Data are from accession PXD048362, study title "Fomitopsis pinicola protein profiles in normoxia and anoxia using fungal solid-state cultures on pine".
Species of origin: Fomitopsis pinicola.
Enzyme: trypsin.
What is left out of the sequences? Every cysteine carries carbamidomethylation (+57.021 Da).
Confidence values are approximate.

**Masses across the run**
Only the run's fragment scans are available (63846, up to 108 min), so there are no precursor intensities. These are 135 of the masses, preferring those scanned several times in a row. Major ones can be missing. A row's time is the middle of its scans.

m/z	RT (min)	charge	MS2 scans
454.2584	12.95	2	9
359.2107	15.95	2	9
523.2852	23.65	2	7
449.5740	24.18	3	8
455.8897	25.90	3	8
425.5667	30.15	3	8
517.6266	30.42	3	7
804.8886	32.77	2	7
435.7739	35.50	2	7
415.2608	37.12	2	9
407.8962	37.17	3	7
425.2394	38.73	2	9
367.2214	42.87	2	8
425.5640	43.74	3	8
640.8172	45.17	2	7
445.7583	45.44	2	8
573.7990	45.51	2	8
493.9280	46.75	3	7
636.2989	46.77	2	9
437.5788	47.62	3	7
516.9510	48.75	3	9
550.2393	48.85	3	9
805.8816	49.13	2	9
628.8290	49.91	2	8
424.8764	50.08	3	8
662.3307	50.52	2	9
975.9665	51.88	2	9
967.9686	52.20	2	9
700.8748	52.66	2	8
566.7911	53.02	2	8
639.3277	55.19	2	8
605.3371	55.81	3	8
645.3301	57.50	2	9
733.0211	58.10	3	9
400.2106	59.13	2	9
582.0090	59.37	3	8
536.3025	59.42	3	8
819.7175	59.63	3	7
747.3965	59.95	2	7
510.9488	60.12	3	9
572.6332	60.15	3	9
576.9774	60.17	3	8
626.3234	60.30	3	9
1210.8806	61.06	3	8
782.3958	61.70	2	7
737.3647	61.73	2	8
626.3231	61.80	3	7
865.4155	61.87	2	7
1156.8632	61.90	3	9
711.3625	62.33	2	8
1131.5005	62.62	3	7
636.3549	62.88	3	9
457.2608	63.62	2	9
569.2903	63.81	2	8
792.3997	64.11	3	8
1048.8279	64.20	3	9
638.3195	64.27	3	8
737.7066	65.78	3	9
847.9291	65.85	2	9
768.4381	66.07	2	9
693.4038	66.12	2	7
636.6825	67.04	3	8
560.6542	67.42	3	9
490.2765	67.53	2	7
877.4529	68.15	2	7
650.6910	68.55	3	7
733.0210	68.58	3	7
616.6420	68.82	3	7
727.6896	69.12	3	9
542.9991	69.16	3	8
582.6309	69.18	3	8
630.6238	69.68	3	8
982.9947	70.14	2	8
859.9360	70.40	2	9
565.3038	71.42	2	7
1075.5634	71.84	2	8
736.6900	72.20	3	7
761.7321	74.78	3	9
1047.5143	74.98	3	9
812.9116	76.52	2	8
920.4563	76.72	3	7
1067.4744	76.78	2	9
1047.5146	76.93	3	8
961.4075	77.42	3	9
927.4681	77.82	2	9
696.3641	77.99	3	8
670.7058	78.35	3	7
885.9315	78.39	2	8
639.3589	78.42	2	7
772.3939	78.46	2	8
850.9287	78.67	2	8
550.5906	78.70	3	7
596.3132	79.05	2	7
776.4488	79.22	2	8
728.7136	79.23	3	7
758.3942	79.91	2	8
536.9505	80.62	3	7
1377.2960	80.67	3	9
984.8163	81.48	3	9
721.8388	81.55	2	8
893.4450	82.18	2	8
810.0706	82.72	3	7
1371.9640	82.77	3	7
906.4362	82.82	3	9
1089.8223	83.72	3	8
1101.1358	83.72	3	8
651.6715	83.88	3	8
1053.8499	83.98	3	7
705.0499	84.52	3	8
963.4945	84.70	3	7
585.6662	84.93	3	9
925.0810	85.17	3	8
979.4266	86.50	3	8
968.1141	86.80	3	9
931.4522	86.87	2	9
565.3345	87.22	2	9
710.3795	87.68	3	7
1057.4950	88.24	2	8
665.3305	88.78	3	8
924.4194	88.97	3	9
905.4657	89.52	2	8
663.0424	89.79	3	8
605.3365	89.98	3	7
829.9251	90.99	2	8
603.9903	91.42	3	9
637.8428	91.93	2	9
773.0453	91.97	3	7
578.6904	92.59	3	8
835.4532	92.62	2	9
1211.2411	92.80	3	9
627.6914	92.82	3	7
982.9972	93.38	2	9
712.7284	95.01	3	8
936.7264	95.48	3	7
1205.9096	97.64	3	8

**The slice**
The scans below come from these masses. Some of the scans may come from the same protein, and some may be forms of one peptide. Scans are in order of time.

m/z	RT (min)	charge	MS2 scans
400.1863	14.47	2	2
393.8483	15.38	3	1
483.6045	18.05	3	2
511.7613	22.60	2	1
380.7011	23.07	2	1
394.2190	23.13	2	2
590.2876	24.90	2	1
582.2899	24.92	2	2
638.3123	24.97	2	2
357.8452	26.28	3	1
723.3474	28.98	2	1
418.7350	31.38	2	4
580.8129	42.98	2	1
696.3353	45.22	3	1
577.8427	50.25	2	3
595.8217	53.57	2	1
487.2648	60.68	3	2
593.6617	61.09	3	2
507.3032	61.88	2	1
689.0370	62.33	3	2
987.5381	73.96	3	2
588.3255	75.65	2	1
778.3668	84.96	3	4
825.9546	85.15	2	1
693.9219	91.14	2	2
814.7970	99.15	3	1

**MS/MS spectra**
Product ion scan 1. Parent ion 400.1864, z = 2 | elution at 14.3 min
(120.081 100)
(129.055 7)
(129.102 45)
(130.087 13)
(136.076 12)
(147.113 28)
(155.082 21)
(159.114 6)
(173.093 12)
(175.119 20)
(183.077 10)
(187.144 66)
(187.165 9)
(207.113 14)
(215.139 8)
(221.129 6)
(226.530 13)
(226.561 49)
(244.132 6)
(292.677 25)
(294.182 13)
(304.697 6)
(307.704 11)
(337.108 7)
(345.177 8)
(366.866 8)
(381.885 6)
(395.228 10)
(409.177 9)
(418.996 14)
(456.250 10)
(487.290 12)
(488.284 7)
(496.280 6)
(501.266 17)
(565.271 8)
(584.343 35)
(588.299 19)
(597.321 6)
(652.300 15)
Peaks accounted for: 147.113 y(1) +K, 409.177 y(3) +M(+15.99)D, 565.271 y(5) +GV, 652.300 y(6) +S, 129.102 y(1)-H2O, 130.087 y(1)-NH3, 244.132 y(2)-H2O, 345.177 y(3)-CH4SO, 501.266 y(5)-CH4SO, 588.299 y(6)-CH4SO, 207.113 a(2), 120.081 imm(F)
Leading candidate: FSGVM(+15.99)DK 0.95
Source protein: Prohibitin (FOMPIDRAFT_1021898, S8EGB5, Fomitopsis schrenkii)

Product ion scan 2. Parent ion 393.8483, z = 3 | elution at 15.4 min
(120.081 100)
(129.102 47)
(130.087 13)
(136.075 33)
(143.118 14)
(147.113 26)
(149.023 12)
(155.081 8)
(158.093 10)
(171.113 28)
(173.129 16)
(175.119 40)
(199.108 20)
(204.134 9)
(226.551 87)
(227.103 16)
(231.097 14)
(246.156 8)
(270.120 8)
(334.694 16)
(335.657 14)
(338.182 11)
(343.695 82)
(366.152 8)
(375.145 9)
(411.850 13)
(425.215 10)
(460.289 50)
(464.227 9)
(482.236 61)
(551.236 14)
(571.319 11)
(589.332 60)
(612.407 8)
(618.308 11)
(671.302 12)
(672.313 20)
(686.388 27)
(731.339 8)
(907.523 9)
Peaks accounted for: 175.119 y(1) +R, 338.182 y(2) +Y, 425.215 y(3) +S, 482.236 y(4) +G, 551.236 b(7), 464.227 y(4)-H2O, 158.093 a(2), 120.081 imm(F), 136.075 imm(Y)
Leading candidate: GQHGGGGFGSYR 0.90
Source protein: Cytosolic endo-beta-N-acetylglucosaminidase TIM barrel domain-containing protein (FOMPIDRAFT_150128, S8E8Y5, Fomitopsis schrenkii)

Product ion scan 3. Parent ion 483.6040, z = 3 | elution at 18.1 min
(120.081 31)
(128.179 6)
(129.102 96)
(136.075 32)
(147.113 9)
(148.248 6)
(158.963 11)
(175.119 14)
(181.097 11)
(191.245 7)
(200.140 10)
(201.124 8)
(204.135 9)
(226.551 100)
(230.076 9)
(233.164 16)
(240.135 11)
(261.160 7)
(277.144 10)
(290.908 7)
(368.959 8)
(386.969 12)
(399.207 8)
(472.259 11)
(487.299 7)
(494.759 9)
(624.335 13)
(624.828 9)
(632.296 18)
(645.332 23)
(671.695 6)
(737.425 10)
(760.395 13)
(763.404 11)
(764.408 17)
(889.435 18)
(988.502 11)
Peaks accounted for: 175.119 y(1) +R, 632.296 y(5), 760.395 y(6) +K, 889.435 y(7) +E, 988.502 y(8) +V, 494.759 y(8)²⁺, 624.828 y(10)²⁺ +FI, 200.140 b(2) +AK, 120.081 imm(F)
Leading candidate: AKFIVEKAEQER as its M+1 isotope 0.99
Source protein: Prohibitin (FOMPIDRAFT_1021898, S8EGB5, Fomitopsis schrenkii)

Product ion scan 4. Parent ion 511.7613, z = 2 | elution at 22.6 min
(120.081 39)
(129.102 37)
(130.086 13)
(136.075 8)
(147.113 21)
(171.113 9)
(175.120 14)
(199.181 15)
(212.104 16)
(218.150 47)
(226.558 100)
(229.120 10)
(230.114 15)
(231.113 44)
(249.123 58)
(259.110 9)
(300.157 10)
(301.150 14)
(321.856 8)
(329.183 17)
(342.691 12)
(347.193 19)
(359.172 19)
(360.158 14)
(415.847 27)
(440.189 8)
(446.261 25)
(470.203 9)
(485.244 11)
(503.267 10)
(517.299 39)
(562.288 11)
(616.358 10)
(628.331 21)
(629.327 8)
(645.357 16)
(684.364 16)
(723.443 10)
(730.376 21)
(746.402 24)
Peaks accounted for: 147.113 y(1) +K, 218.150 y(2) +A, 347.193 y(3) +E, 446.261 y(4) +V, 517.299 y(5) +A, 645.357 y(6) +Q, 746.402 y(7) +T, 129.102 y(1)-H2O, 130.086 y(1)-NH3, 329.183 y(3)-H2O, 628.331 y(6)-NH3, 259.110 b(2)-H2O, 360.158 b(3)-H2O, 249.123 a(2), 171.113 int. AV, 212.104 int. TQ-H2O, 229.120 int. VE, 230.114 int. TQ, 300.157 int. AVE, 301.150 int. TQA, 120.081 imm(F)
Leading candidate: EFTQAVEAK 0.99
Source protein: Prohibitin (FOMPIDRAFT_1021898, S8EGB5, Fomitopsis schrenkii)

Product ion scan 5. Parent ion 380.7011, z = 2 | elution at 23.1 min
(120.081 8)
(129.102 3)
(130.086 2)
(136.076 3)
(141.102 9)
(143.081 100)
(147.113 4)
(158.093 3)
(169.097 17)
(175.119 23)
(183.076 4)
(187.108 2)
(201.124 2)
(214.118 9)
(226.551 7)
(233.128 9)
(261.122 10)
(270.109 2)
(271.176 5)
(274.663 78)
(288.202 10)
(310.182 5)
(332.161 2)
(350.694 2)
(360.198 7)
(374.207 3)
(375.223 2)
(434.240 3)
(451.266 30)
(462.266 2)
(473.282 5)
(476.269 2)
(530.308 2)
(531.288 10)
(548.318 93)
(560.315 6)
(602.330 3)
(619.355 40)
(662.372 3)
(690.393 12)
Peaks accounted for: 175.119 y(1) +R, 360.198 y(3) +AN, 473.282 y(4) +L, 560.315 y(5) +S, 158.093 y(1)-NH3, 183.076 b(2)-H2O, 270.109 b(3)-H2O
Leading candidate: (+42.01)-SASLANR 0.90
Source protein: Prohibitin (FOMPIDRAFT_1021898, S8EGB5, Fomitopsis schrenkii)

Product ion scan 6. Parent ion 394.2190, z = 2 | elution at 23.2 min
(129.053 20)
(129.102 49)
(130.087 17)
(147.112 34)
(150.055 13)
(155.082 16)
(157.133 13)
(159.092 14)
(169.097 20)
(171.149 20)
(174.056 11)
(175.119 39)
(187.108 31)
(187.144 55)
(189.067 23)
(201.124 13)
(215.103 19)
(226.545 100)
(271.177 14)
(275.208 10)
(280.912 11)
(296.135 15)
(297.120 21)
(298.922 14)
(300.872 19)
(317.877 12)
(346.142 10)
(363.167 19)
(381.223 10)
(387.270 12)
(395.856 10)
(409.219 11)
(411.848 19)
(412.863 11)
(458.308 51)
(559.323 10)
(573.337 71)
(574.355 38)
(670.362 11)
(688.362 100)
Peaks accounted for: 175.119 y(1) +R, 387.270 y(3) +VL, 458.308 y(4) +A, 573.337 y(5) +D, 688.362 y(6) +D, 215.103 b(2) +VD, 271.177 y(2)-NH3, 187.108 a(2)
Leading candidate: VDDAVLR 0.65 / VDDAVIR 0.30
The sequence fits with Ile and with Leu.
Source protein: Probable beta-glucosidase G (FOMPIDRAFT_281621, S8F7W2, Fomitopsis schrenkii)

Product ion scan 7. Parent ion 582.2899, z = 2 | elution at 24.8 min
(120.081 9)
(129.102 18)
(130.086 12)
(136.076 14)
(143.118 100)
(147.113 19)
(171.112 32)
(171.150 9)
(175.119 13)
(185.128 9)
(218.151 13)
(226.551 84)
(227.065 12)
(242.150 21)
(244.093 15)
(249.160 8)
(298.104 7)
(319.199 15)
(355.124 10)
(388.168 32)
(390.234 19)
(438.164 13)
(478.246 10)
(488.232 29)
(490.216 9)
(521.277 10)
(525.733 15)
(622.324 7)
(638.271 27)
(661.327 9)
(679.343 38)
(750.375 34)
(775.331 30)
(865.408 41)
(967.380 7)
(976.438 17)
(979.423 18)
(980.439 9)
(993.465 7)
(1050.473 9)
Peaks accounted for: 147.113 y(1) +K, 218.151 y(2) +A, 319.199 y(3) +T, 390.234 y(4) +A, 521.277 y(5) +M, 622.324 y(6) +T, 679.343 y(7) +G, 750.375 y(8) +A, 865.408 y(9) +D, 993.465 y(10) +Q, 171.112 b(2) +GL, 129.102 y(1)-H2O, 130.086 y(1)-NH3, 661.327 y(7)-H2O, 976.438 y(10)-NH3, 488.232 y(10)-H2O²⁺, 143.118 a(2), 242.150 int. LQ, 244.093 int. QD
Leading candidate: GLQDAGTMATAK 0.99
Source protein: Probable beta-glucosidase G (FOMPIDRAFT_281621, S8F7W2, Fomitopsis schrenkii)

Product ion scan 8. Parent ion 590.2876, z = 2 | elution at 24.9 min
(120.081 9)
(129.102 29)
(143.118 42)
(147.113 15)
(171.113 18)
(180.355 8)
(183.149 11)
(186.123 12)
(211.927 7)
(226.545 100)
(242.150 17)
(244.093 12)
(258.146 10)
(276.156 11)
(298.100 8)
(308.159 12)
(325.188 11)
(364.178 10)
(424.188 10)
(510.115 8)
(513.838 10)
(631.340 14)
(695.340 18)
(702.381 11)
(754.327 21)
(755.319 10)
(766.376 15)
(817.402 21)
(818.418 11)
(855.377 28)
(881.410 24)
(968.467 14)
Compared with scan 7, the neutral mass is about 16.00 Da heavier. Recurring here: that scan's b(2) and y(1). Moved by the same mass: scan 7's y(7) to 695.340, y(8) to 766.376, y(9) to 881.410.
Peaks accounted for: 147.113 y(1) +K, 695.340 y(7), 766.376 y(8) +A, 881.410 y(9) +D, 171.113 b(2) +GL, 129.102 y(1)-H2O, 631.340 y(7)-CH4SO, 702.381 y(8)-CH4SO, 817.402 y(9)-CH4SO, 143.118 a(2), 244.093 int. DAG
Leading candidate: GLQDAGTM(+15.99)ATAK 0.90
Source protein: Probable beta-glucosidase G (FOMPIDRAFT_281621, S8F7W2, Fomitopsis schrenkii)

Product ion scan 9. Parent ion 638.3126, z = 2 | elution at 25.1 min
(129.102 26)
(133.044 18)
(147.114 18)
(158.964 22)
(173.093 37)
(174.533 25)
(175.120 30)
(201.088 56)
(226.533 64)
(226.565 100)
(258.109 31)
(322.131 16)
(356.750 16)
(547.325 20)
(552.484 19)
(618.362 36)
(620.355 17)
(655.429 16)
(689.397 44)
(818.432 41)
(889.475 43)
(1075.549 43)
Peaks accounted for: 175.120 y(1) +R, 547.325 y(5), 618.362 y(6) +A, 689.397 y(7) +A, 818.432 y(8) +E, 889.475 y(9) +A, 1075.549 y(11) +GE, 201.088 b(2) +AE, 258.109 b(3) +G, 173.093 a(2)
Leading candidate: AEGEAEAAATISR 0.99
Source protein: Prohibitin (FOMPIDRAFT_1021898, S8EGB5, Fomitopsis schrenkii)

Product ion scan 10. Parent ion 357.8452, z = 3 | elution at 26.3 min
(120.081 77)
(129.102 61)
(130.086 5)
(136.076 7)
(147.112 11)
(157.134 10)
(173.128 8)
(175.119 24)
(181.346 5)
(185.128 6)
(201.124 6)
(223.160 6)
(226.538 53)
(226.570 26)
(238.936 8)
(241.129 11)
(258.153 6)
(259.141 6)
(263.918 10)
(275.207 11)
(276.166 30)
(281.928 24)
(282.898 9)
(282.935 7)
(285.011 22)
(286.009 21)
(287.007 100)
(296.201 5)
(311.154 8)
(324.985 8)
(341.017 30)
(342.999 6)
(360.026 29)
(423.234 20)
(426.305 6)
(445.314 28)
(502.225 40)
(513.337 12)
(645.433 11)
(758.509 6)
Peaks accounted for: 175.119 y(1) +R, 276.166 y(2) +T, 423.234 y(3) +F, 258.153 b(2) +TR, 502.225 b(4) +ED, 259.141 y(2)-NH3, 241.129 b(2)-NH3, 120.081 imm(F)
Leading candidate: TREDFFTR 0.99
Source protein: Nucleoporin Nup186/Nup192/Nup205 (FOMPIDRAFT_1019944, S8EYE5, Fomitopsis schrenkii)
Apparently also in the isolation window: KALLSLGLKK, charge 3, m/z 357.58; its peaks: 147.112 y(1), 275.207 y(2), 426.305 b(4), 445.314 y(4), 513.337 b(5), 645.433 y(6), 758.509 y(7)

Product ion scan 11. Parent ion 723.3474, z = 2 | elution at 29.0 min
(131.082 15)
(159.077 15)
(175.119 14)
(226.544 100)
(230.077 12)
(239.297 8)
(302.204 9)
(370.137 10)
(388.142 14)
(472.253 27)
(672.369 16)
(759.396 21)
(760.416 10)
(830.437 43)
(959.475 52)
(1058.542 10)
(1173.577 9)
Peaks accounted for: 175.119 y(1) +R, 472.253 y(4) +PAE, 672.369 y(6) +SL, 759.396 y(7) +S, 830.437 y(8) +A, 959.475 y(9) +E, 1058.542 y(10) +V, 1173.577 y(11) +D, 159.077 b(2) +SA, 388.142 b(5) +GGD, 370.137 b(5)-H2O, 131.082 a(2), 230.077 int. GGD
Leading candidate: SAGGDVEASSLPAER 0.99
Source protein: Nucleoporin Nup186/Nup192/Nup205 (FOMPIDRAFT_1019944, S8EYE5, Fomitopsis schrenkii)

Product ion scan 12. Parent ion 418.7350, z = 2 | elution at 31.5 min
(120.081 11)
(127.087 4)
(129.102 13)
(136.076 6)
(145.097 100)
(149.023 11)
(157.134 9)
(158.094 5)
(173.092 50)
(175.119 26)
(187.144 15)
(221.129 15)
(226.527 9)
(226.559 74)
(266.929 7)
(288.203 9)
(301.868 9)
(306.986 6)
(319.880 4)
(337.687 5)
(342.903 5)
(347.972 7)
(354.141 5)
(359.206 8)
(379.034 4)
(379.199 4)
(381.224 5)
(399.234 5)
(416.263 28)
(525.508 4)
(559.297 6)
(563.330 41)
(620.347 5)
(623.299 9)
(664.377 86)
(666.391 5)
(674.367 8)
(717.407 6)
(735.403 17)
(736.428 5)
Peaks accounted for: 175.119 y(1) +R, 288.203 y(2) +L, 416.263 y(3) +Q, 563.330 y(4) +F, 664.377 y(5) +T, 173.092 b(2) +TA, 158.094 y(1)-NH3, 399.234 y(3)-NH3, 717.407 y(6)-H2O, 359.206 y(6)-H2O²⁺, 145.097 a(2), 120.081 imm(F)
Leading candidate: TATFQLR 0.99
Source protein: Probable beta-glucosidase G (FOMPIDRAFT_281621, S8F7W2, Fomitopsis schrenkii)

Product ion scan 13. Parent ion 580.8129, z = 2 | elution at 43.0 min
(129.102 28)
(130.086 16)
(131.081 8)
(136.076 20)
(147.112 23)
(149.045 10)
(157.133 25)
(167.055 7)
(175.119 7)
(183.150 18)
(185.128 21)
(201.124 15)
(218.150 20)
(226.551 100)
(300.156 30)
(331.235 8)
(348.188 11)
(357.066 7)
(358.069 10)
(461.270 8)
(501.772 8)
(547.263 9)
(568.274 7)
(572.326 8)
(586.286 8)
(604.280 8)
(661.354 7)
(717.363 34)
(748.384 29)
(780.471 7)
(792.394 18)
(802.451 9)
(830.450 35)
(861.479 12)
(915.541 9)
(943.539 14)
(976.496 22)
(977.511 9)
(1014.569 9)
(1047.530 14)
Peaks accounted for: 147.112 y(1) +K, 348.188 y(3) +NS, 461.270 y(4) +L, 661.354 y(6) +AE, 748.384 y(7) +S, 976.496 y(9) +DI, 1047.530 y(10) +A, 185.128 b(2) +IA, 300.156 b(3) +D, 129.102 y(1)-H2O, 130.086 y(1)-NH3, 157.133 a(2)
Leading candidate: IADISAELNSK 0.99
Source protein: Nucleoporin Nup186/Nup192/Nup205 (FOMPIDRAFT_1019944, S8EYE5, Fomitopsis schrenkii)

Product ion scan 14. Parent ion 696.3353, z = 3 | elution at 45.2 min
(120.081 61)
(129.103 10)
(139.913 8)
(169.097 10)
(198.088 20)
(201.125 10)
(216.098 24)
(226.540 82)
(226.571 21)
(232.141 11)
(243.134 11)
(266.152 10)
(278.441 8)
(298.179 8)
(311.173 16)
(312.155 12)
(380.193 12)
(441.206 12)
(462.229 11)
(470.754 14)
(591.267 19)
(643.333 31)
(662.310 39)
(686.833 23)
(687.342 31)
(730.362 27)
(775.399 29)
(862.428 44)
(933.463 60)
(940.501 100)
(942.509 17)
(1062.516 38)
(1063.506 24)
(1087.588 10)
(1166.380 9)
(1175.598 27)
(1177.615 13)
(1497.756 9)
Peaks accounted for: 643.333 y(5), 730.362 y(6) +S, 940.501 y(8) +PL, 470.754 y(8)²⁺, 380.193 b(5)-H2O, 298.179 int. PLS, 120.081 imm(F)
Leading candidate: TGPAAQSADNSFPLSPHYAR 0.60
Source protein: Cytosolic endo-beta-N-acetylglucosaminidase TIM barrel domain-containing protein (FOMPIDRAFT_150128, S8E8Y5, Fomitopsis schrenkii), if the peptide is right
Apparently also in the isolation window: QSLEASLAETEGR, charge 2, m/z 695.84; its peaks: 216.098 b(2), 232.141 y(2), 462.229 y(4), 662.310 y(6), 775.399 y(7), 862.428 y(8), 933.463 y(9), 1175.598 y(11)

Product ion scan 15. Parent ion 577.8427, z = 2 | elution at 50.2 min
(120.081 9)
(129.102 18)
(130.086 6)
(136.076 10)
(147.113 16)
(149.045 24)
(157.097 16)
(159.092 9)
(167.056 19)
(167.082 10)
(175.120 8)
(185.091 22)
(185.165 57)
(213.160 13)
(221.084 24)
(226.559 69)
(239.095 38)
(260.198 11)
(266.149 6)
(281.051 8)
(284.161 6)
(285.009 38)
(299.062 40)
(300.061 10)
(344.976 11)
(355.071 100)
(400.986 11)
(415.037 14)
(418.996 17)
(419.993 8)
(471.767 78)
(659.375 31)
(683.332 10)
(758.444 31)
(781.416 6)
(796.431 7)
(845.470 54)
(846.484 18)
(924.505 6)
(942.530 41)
Peaks accounted for: 147.113 y(1) +K, 260.198 y(2) +L, 659.375 y(6), 758.444 y(7) +V, 845.470 y(8) +S, 942.530 y(9) +P, 471.767 y(9)²⁺, 213.160 b(2) +VL, 129.102 y(1)-H2O, 130.086 y(1)-NH3, 185.165 a(2), 266.149 int. PSV-H2O, 284.161 int. PSV
Leading candidate: VLPSVGNEVLK 0.99
Source protein: Prohibitin (FOMPIDRAFT_1021898, S8EGB5, Fomitopsis schrenkii)

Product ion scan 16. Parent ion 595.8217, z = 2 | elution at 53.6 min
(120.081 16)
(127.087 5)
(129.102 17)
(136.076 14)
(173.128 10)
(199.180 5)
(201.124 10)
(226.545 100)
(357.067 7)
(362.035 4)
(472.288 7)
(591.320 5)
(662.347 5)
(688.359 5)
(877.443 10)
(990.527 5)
Peaks accounted for: 662.347 y(6), 877.443 y(8) +SQ, 990.527 y(9) +I, 201.124 b(2) +SL, 173.128 a(2)
Leading candidate: SLISQASSELR 0.90
Source protein: Nucleoporin Nup186/Nup192/Nup205 (FOMPIDRAFT_1019944, S8EYE5, Fomitopsis schrenkii)

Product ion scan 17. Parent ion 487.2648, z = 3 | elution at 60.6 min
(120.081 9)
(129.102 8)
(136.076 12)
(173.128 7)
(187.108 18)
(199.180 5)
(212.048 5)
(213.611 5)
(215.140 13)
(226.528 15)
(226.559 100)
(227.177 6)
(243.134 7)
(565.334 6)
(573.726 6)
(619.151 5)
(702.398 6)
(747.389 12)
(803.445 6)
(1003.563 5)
Peaks accounted for: 565.334 y(5), 702.398 y(6) +H, 803.445 y(7) +T, 1003.563 y(9) +SI, 243.134 b(2) +LE, 129.102 y(1)-H2O, 187.108 y(2)-NH3, 215.140 a(2), 120.081 imm(F)
Leading candidate: LEDVSITHLTFGK 0.90
Source protein: Prohibitin (FOMPIDRAFT_1021898, S8EGB5, Fomitopsis schrenkii)

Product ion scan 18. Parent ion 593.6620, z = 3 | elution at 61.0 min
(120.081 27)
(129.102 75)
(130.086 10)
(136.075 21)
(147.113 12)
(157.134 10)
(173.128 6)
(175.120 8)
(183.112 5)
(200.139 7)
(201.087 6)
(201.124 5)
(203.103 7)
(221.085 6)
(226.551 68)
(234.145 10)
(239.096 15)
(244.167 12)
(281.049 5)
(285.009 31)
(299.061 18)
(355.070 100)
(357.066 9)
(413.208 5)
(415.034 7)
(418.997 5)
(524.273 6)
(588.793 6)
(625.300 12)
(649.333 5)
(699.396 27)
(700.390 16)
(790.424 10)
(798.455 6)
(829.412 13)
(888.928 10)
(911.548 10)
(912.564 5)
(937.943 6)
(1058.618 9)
Peaks accounted for: 175.120 y(1) +R, 699.396 y(5), 798.455 y(6) +V, 911.548 y(7) +L, 1058.618 y(8) +F, 790.424 y(13)²⁺, 200.139 b(2) +AK, 183.112 b(2)-NH3, 120.081 imm(F)
Leading candidate: AKPEGTHFLVPWLQR 0.90
Source protein: Prohibitin (FOMPIDRAFT_1021898, S8EGB5, Fomitopsis schrenkii)

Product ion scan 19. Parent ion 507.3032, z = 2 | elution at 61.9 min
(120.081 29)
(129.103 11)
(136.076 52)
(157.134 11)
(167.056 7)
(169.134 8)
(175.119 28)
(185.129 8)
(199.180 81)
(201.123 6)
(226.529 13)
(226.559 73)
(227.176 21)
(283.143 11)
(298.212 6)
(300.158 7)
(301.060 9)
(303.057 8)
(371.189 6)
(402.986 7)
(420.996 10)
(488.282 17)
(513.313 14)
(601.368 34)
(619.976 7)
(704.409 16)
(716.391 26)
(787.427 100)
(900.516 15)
Peaks accounted for: 175.119 y(1) +R, 488.282 y(4) +ALE, 601.368 y(5) +L, 716.391 y(6) +D, 787.427 y(7) +A, 900.516 y(8) +L, 227.176 b(2) +LL, 298.212 b(3) +A, 199.180 a(2), 157.134 int. LA-CO, 185.129 int. LA, 300.158 int. LAD
Leading candidate: LLADLALER 0.99
Source protein: Cytosolic endo-beta-N-acetylglucosaminidase TIM barrel domain-containing protein (FOMPIDRAFT_150128, S8E8Y5, Fomitopsis schrenkii)

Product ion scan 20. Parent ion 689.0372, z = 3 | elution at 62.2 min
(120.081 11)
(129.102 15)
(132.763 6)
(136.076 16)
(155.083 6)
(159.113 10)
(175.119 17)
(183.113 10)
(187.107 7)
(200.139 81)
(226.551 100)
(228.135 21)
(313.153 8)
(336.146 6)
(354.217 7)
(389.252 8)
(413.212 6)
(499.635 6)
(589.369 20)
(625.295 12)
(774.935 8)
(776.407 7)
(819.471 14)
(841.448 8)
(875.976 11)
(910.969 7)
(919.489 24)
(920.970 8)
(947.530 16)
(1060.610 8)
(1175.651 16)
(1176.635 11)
Peaks accounted for: 175.119 y(1) +R, 389.252 y(3) +TL, 589.369 y(5) +SI, 819.471 y(7) +MV, 947.530 y(8) +Q, 1060.610 y(9) +L, 1175.651 y(10) +D, 774.935 y(14)²⁺, 875.976 y(16)²⁺ +TT, 919.489 y(17)²⁺ +S, 228.135 b(2) +NI, 910.969 y(17)-NH3²⁺, 200.139 a(2), 159.113 int. VS-CO, 187.107 int. VS
Leading candidate: NISTTTGSKDLQMVSITLR 0.99
Source protein: Prohibitin (FOMPIDRAFT_1021898, S8EGB5, Fomitopsis schrenkii)

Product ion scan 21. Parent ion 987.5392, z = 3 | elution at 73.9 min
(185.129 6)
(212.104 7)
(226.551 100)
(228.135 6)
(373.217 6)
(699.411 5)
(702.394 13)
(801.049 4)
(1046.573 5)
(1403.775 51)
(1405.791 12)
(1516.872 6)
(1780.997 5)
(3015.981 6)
Peaks accounted for: 373.217 y(3) +PTR, 1403.775 y(14), 702.394 y(14)²⁺, 1516.872 y(15) +I, 1780.997 y(17) +TY, 185.129 b(2) +AI, 699.411 b(7), 228.135 y(4)-NH3²⁺, 212.104 int. NP
Leading candidate: AIVQSLSGNPNVTYIPSGGGHVLLNVPTR 0.60
Source protein: Prohibitin (FOMPIDRAFT_1021898, S8EGB5, Fomitopsis schrenkii), if the peptide is right

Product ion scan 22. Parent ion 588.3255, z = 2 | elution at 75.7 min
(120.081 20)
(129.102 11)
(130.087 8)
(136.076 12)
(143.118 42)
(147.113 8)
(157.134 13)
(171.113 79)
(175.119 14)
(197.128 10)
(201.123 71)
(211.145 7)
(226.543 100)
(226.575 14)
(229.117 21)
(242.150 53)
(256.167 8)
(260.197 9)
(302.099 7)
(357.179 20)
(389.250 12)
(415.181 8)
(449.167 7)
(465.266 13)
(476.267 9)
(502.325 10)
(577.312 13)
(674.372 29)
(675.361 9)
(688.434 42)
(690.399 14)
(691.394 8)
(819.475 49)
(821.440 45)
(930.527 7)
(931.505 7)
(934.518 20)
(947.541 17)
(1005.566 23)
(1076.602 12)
Compared with scan 20, this peptide measures about 889.45 Da lighter. Recurring here: scan 20's y(1), y(3), y(7) and y(8).
Peaks accounted for: 175.119 y(1) +R, 389.250 y(3) +TL, 502.325 y(4) +I, 688.434 y(6) +VS, 819.475 y(7) +M, 947.541 y(8) +Q, 229.117 b(2) +DL, 357.179 b(3) +Q, 465.266 y(8)-H2O²⁺, 201.123 a(2)
Leading candidate: DLQMVSITLR 0.99
Source protein: Prohibitin (FOMPIDRAFT_1021898, S8EGB5, Fomitopsis schrenkii)
Apparently also in the isolation window: VAALFGDELLK, charge 2, m/z 588.34; its peaks: 147.113 y(1), 171.113 b(2), 242.150 b(3), 260.197 y(2), 674.372 y(6), 821.440 y(7), 934.518 y(8), 1005.566 y(9), 1076.602 y(10)

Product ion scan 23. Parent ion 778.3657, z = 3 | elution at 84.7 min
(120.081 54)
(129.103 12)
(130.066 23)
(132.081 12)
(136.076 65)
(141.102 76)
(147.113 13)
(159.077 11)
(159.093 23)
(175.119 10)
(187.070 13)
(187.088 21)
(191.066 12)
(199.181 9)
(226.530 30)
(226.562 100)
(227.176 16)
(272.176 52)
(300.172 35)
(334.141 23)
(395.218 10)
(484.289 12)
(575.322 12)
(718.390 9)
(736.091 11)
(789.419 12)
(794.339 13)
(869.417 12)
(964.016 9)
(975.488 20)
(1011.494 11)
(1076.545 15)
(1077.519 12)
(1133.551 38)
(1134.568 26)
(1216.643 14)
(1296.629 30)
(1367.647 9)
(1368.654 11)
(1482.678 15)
Peaks accounted for: 147.113 y(1) +K, 484.289 y(4) +HTV, 718.390 y(6) +AY, 789.419 y(7) +A, 395.218 y(7)²⁺, 975.488 y(9) +GE, 1076.545 y(10) +T, 1133.551 y(11) +G, 1296.629 y(12) +Y, 1367.647 y(13) +A, 1482.678 y(14) +D, 300.172 b(2) +LW, 129.103 y(1)-H2O, 272.176 a(2), 159.077 int. GT, 187.070 int. EG, 334.141 int. EGF, 120.081 imm(F), 136.076 imm(Y), 159.093 imm(W), 1368.654 y(13) M+1
Leading candidate: LWEGFFADAYGTGEAAYHTVK 0.99
Source protein: Probable beta-glucosidase G (FOMPIDRAFT_281621, S8F7W2, Fomitopsis schrenkii)

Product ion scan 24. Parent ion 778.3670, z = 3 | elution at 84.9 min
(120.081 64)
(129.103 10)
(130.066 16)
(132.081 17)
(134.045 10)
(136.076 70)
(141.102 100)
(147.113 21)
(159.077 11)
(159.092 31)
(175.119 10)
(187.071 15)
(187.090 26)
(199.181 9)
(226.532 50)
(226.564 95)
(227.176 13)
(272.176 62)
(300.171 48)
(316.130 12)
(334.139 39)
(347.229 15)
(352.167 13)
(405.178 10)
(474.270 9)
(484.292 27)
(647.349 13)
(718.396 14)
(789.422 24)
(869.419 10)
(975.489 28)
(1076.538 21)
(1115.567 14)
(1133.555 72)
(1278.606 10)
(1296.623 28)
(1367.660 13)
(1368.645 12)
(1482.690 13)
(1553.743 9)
Same precursor as scan 23 and at about the same time. Recurring here: that scan's y(6), y(7), y(9), y(10), y(11), y(12), y(13) and y(14).
Peaks accounted for: 147.113 y(1) +K, 347.229 y(3) +TV, 484.292 y(4) +H, 647.349 y(5) +Y, 718.396 y(6) +A, 789.422 y(7) +A, 975.489 y(9) +GE, 1076.538 y(10) +T, 1133.555 y(11) +G, 1296.623 y(12) +Y, 1367.660 y(13) +A, 1482.690 y(14) +D, 1553.743 y(15) +A, 300.171 b(2) +LW, 129.103 y(1)-H2O, 1278.606 y(12)-H2O, 272.176 a(2), 159.077 int. GT, 187.071 int. EG, 316.130 int. WE, 334.139 int. EGF, 352.167 int. GFF, 405.178 int. FADA, 120.081 imm(F), 136.076 imm(Y), 159.092 imm(W)
Leading candidate: LWEGFFADAYGTGEAAYHTVK 0.99
Source protein: Probable beta-glucosidase G (FOMPIDRAFT_281621, S8F7W2, Fomitopsis schrenkii)

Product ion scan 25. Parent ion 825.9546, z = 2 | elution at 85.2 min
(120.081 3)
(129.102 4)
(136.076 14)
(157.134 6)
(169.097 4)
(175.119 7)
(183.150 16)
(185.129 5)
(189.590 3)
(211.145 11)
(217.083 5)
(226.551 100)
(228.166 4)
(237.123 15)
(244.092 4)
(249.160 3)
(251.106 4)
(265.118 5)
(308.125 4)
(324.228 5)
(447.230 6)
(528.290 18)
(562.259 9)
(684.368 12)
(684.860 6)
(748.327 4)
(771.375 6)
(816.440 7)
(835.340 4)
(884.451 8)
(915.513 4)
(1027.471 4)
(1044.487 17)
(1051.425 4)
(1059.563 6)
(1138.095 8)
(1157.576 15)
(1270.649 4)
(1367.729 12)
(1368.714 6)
Peaks accounted for: 175.119 y(1) +R, 528.290 y(6), 771.375 y(8) +QD, 884.451 y(9) +L, 1044.487 y(10) +C, 1157.576 y(11) +L, 1270.649 y(12) +I, 1367.729 y(13) +P, 684.368 y(13)²⁺, 1027.471 y(10)-NH3, 324.228 int. IPI
Leading candidate: LGIPILCLQDGPAGAR 0.99
Source protein: Probable beta-glucosidase G (FOMPIDRAFT_281621, S8F7W2, Fomitopsis schrenkii)

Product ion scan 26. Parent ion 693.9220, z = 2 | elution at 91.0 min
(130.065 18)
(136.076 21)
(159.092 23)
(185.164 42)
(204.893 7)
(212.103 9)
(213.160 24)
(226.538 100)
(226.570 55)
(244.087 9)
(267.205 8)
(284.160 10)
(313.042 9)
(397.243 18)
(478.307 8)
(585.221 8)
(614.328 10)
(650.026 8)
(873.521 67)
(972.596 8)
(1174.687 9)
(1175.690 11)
Peaks accounted for: 478.307 y(4), 873.521 y(8), 972.596 y(9) +V, 1174.687 y(11) +TT, 213.160 b(2) +VI, 397.243 b(4)-H2O, 185.164 a(2), 614.328 int. PNLAAF, 1175.690 y(11) M+1
Leading candidate: VITTVPNLAAFLK 0.90
Source protein: Nucleoporin Nup186/Nup192/Nup205 (FOMPIDRAFT_1019944, S8EYE5, Fomitopsis schrenkii)

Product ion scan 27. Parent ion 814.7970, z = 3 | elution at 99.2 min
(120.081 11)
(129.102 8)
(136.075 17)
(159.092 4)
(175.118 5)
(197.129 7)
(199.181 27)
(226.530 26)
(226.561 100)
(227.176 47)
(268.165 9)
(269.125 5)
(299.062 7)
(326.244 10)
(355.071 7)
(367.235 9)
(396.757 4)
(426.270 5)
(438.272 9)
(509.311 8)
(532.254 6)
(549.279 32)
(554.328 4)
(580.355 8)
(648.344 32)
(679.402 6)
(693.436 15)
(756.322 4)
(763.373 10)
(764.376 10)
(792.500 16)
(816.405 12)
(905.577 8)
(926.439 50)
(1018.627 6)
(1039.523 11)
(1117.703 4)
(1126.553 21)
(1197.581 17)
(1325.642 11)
Peaks accounted for: 175.118 y(1) +R, 549.279 y(5), 648.344 y(6) +V, 763.373 y(7) +D, 926.439 y(8) +Y, 1039.523 y(9) +I, 1126.553 y(10) +S, 1197.581 y(11) +A, 1325.642 y(12) +Q, 227.176 b(2) +II, 326.244 b(3) +V, 905.577 b(10), 532.254 y(5)-NH3, 199.181 a(2), 197.129 int. VP, 268.165 int. PVA, 367.235 int. VPVA, 438.272 int. PVAVA, 509.311 int. PVAVAA, 136.075 imm(Y)
Leading candidate: IIVPVAVAAALVQASIYDVPGGYR 0.99
Source protein: Prohibitin (FOMPIDRAFT_1021898, S8EGB5, Fomitopsis schrenkii)

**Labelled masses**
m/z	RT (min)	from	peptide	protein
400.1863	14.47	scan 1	FSGVM(+15.99)DK	Prohibitin (S8EGB5)
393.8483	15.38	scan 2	GQHGGGGFGSYR	Cytosolic endo-beta-N-acetylglucosaminidase TIM barrel domain-containing protein (S8E8Y5)
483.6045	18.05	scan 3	AKFIVEKAEQER as its M+1 isotope	Prohibitin (S8EGB5)
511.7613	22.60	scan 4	EFTQAVEAK	Prohibitin (S8EGB5)
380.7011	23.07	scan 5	(+42.01)-SASLANR	Prohibitin (S8EGB5)
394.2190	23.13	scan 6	VDDAVLR (I or L uncertain)	Probable beta-glucosidase G (S8F7W2)
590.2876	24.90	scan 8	GLQDAGTM(+15.99)ATAK	Probable beta-glucosidase G (S8F7W2)
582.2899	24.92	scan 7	GLQDAGTMATAK	Probable beta-glucosidase G (S8F7W2)
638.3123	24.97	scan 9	AEGEAEAAATISR	Prohibitin (S8EGB5)
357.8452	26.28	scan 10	TREDFFTR	Nucleoporin Nup186/Nup192/Nup205 (S8EYE5)
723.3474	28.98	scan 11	SAGGDVEASSLPAER	Nucleoporin Nup186/Nup192/Nup205 (S8EYE5)
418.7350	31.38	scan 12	TATFQLR	Probable beta-glucosidase G (S8F7W2)
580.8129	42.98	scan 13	IADISAELNSK	Nucleoporin Nup186/Nup192/Nup205 (S8EYE5)
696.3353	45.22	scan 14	TGPAAQSADNSFPLSPHYAR (uncertain)	Cytosolic endo-beta-N-acetylglucosaminidase TIM barrel domain-containing protein (S8E8Y5), if the peptide is right
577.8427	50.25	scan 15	VLPSVGNEVLK	Prohibitin (S8EGB5)
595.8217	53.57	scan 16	SLISQASSELR	Nucleoporin Nup186/Nup192/Nup205 (S8EYE5)
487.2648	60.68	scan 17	LEDVSITHLTFGK	Prohibitin (S8EGB5)
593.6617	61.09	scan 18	AKPEGTHFLVPWLQR	Prohibitin (S8EGB5)
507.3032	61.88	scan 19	LLADLALER	Cytosolic endo-beta-N-acetylglucosaminidase TIM barrel domain-containing protein (S8E8Y5)
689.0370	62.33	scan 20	NISTTTGSKDLQMVSITLR	Prohibitin (S8EGB5)
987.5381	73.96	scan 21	AIVQSLSGNPNVTYIPSGGGHVLLNVPTR (uncertain)	Prohibitin (S8EGB5), if the peptide is right
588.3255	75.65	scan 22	DLQMVSITLR	Prohibitin (S8EGB5)
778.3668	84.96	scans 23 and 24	LWEGFFADAYGTGEAAYHTVK	Probable beta-glucosidase G (S8F7W2)
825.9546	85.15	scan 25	LGIPILCLQDGPAGAR	Probable beta-glucosidase G (S8F7W2)
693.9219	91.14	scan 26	VITTVPNLAAFLK	Nucleoporin Nup186/Nup192/Nup205 (S8EYE5)
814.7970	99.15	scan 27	IIVPVAVAAALVQASIYDVPGGYR	Prohibitin (S8EGB5)

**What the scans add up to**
- Scans 1, 3, 4, 5, 9, 15, 17, 18, 20, 22 and 27: 11 peptides of Prohibitin (FOMPIDRAFT_1021898, S8EGB5, Fomitopsis schrenkii). These scans cover residues 2-32, 39-60, 72-90, 115-125, 162-183, 193-204 and 211-223 of its 272 residues. Scan 21 may belong here too.
- Scans 2 and 19: 2 peptides of Cytosolic endo-beta-N-acetylglucosaminidase TIM barrel domain-containing protein (FOMPIDRAFT_150128, S8E8Y5, Fomitopsis schrenkii). These scans cover residues 158-166 and 287-298 of its 750 residues. Scan 14 may belong here too.
- Scans 6, 7, 8, 12, 23, 24 and 25: 5 peptides of Probable beta-glucosidase G (FOMPIDRAFT_281621, S8F7W2, Fomitopsis schrenkii). These scans cover residues 111-126, 186-218, 356-362 and 755-761 of its 807 residues.
- Scans 10, 11, 13, 16 and 26: 5 peptides of Nucleoporin Nup186/Nup192/Nup205 (FOMPIDRAFT_1019944, S8EYE5, Fomitopsis schrenkii). These scans cover residues 418-428, 1190-1197, 1225-1237, 1479-1493 and 1936-1946 of its 2108 residues.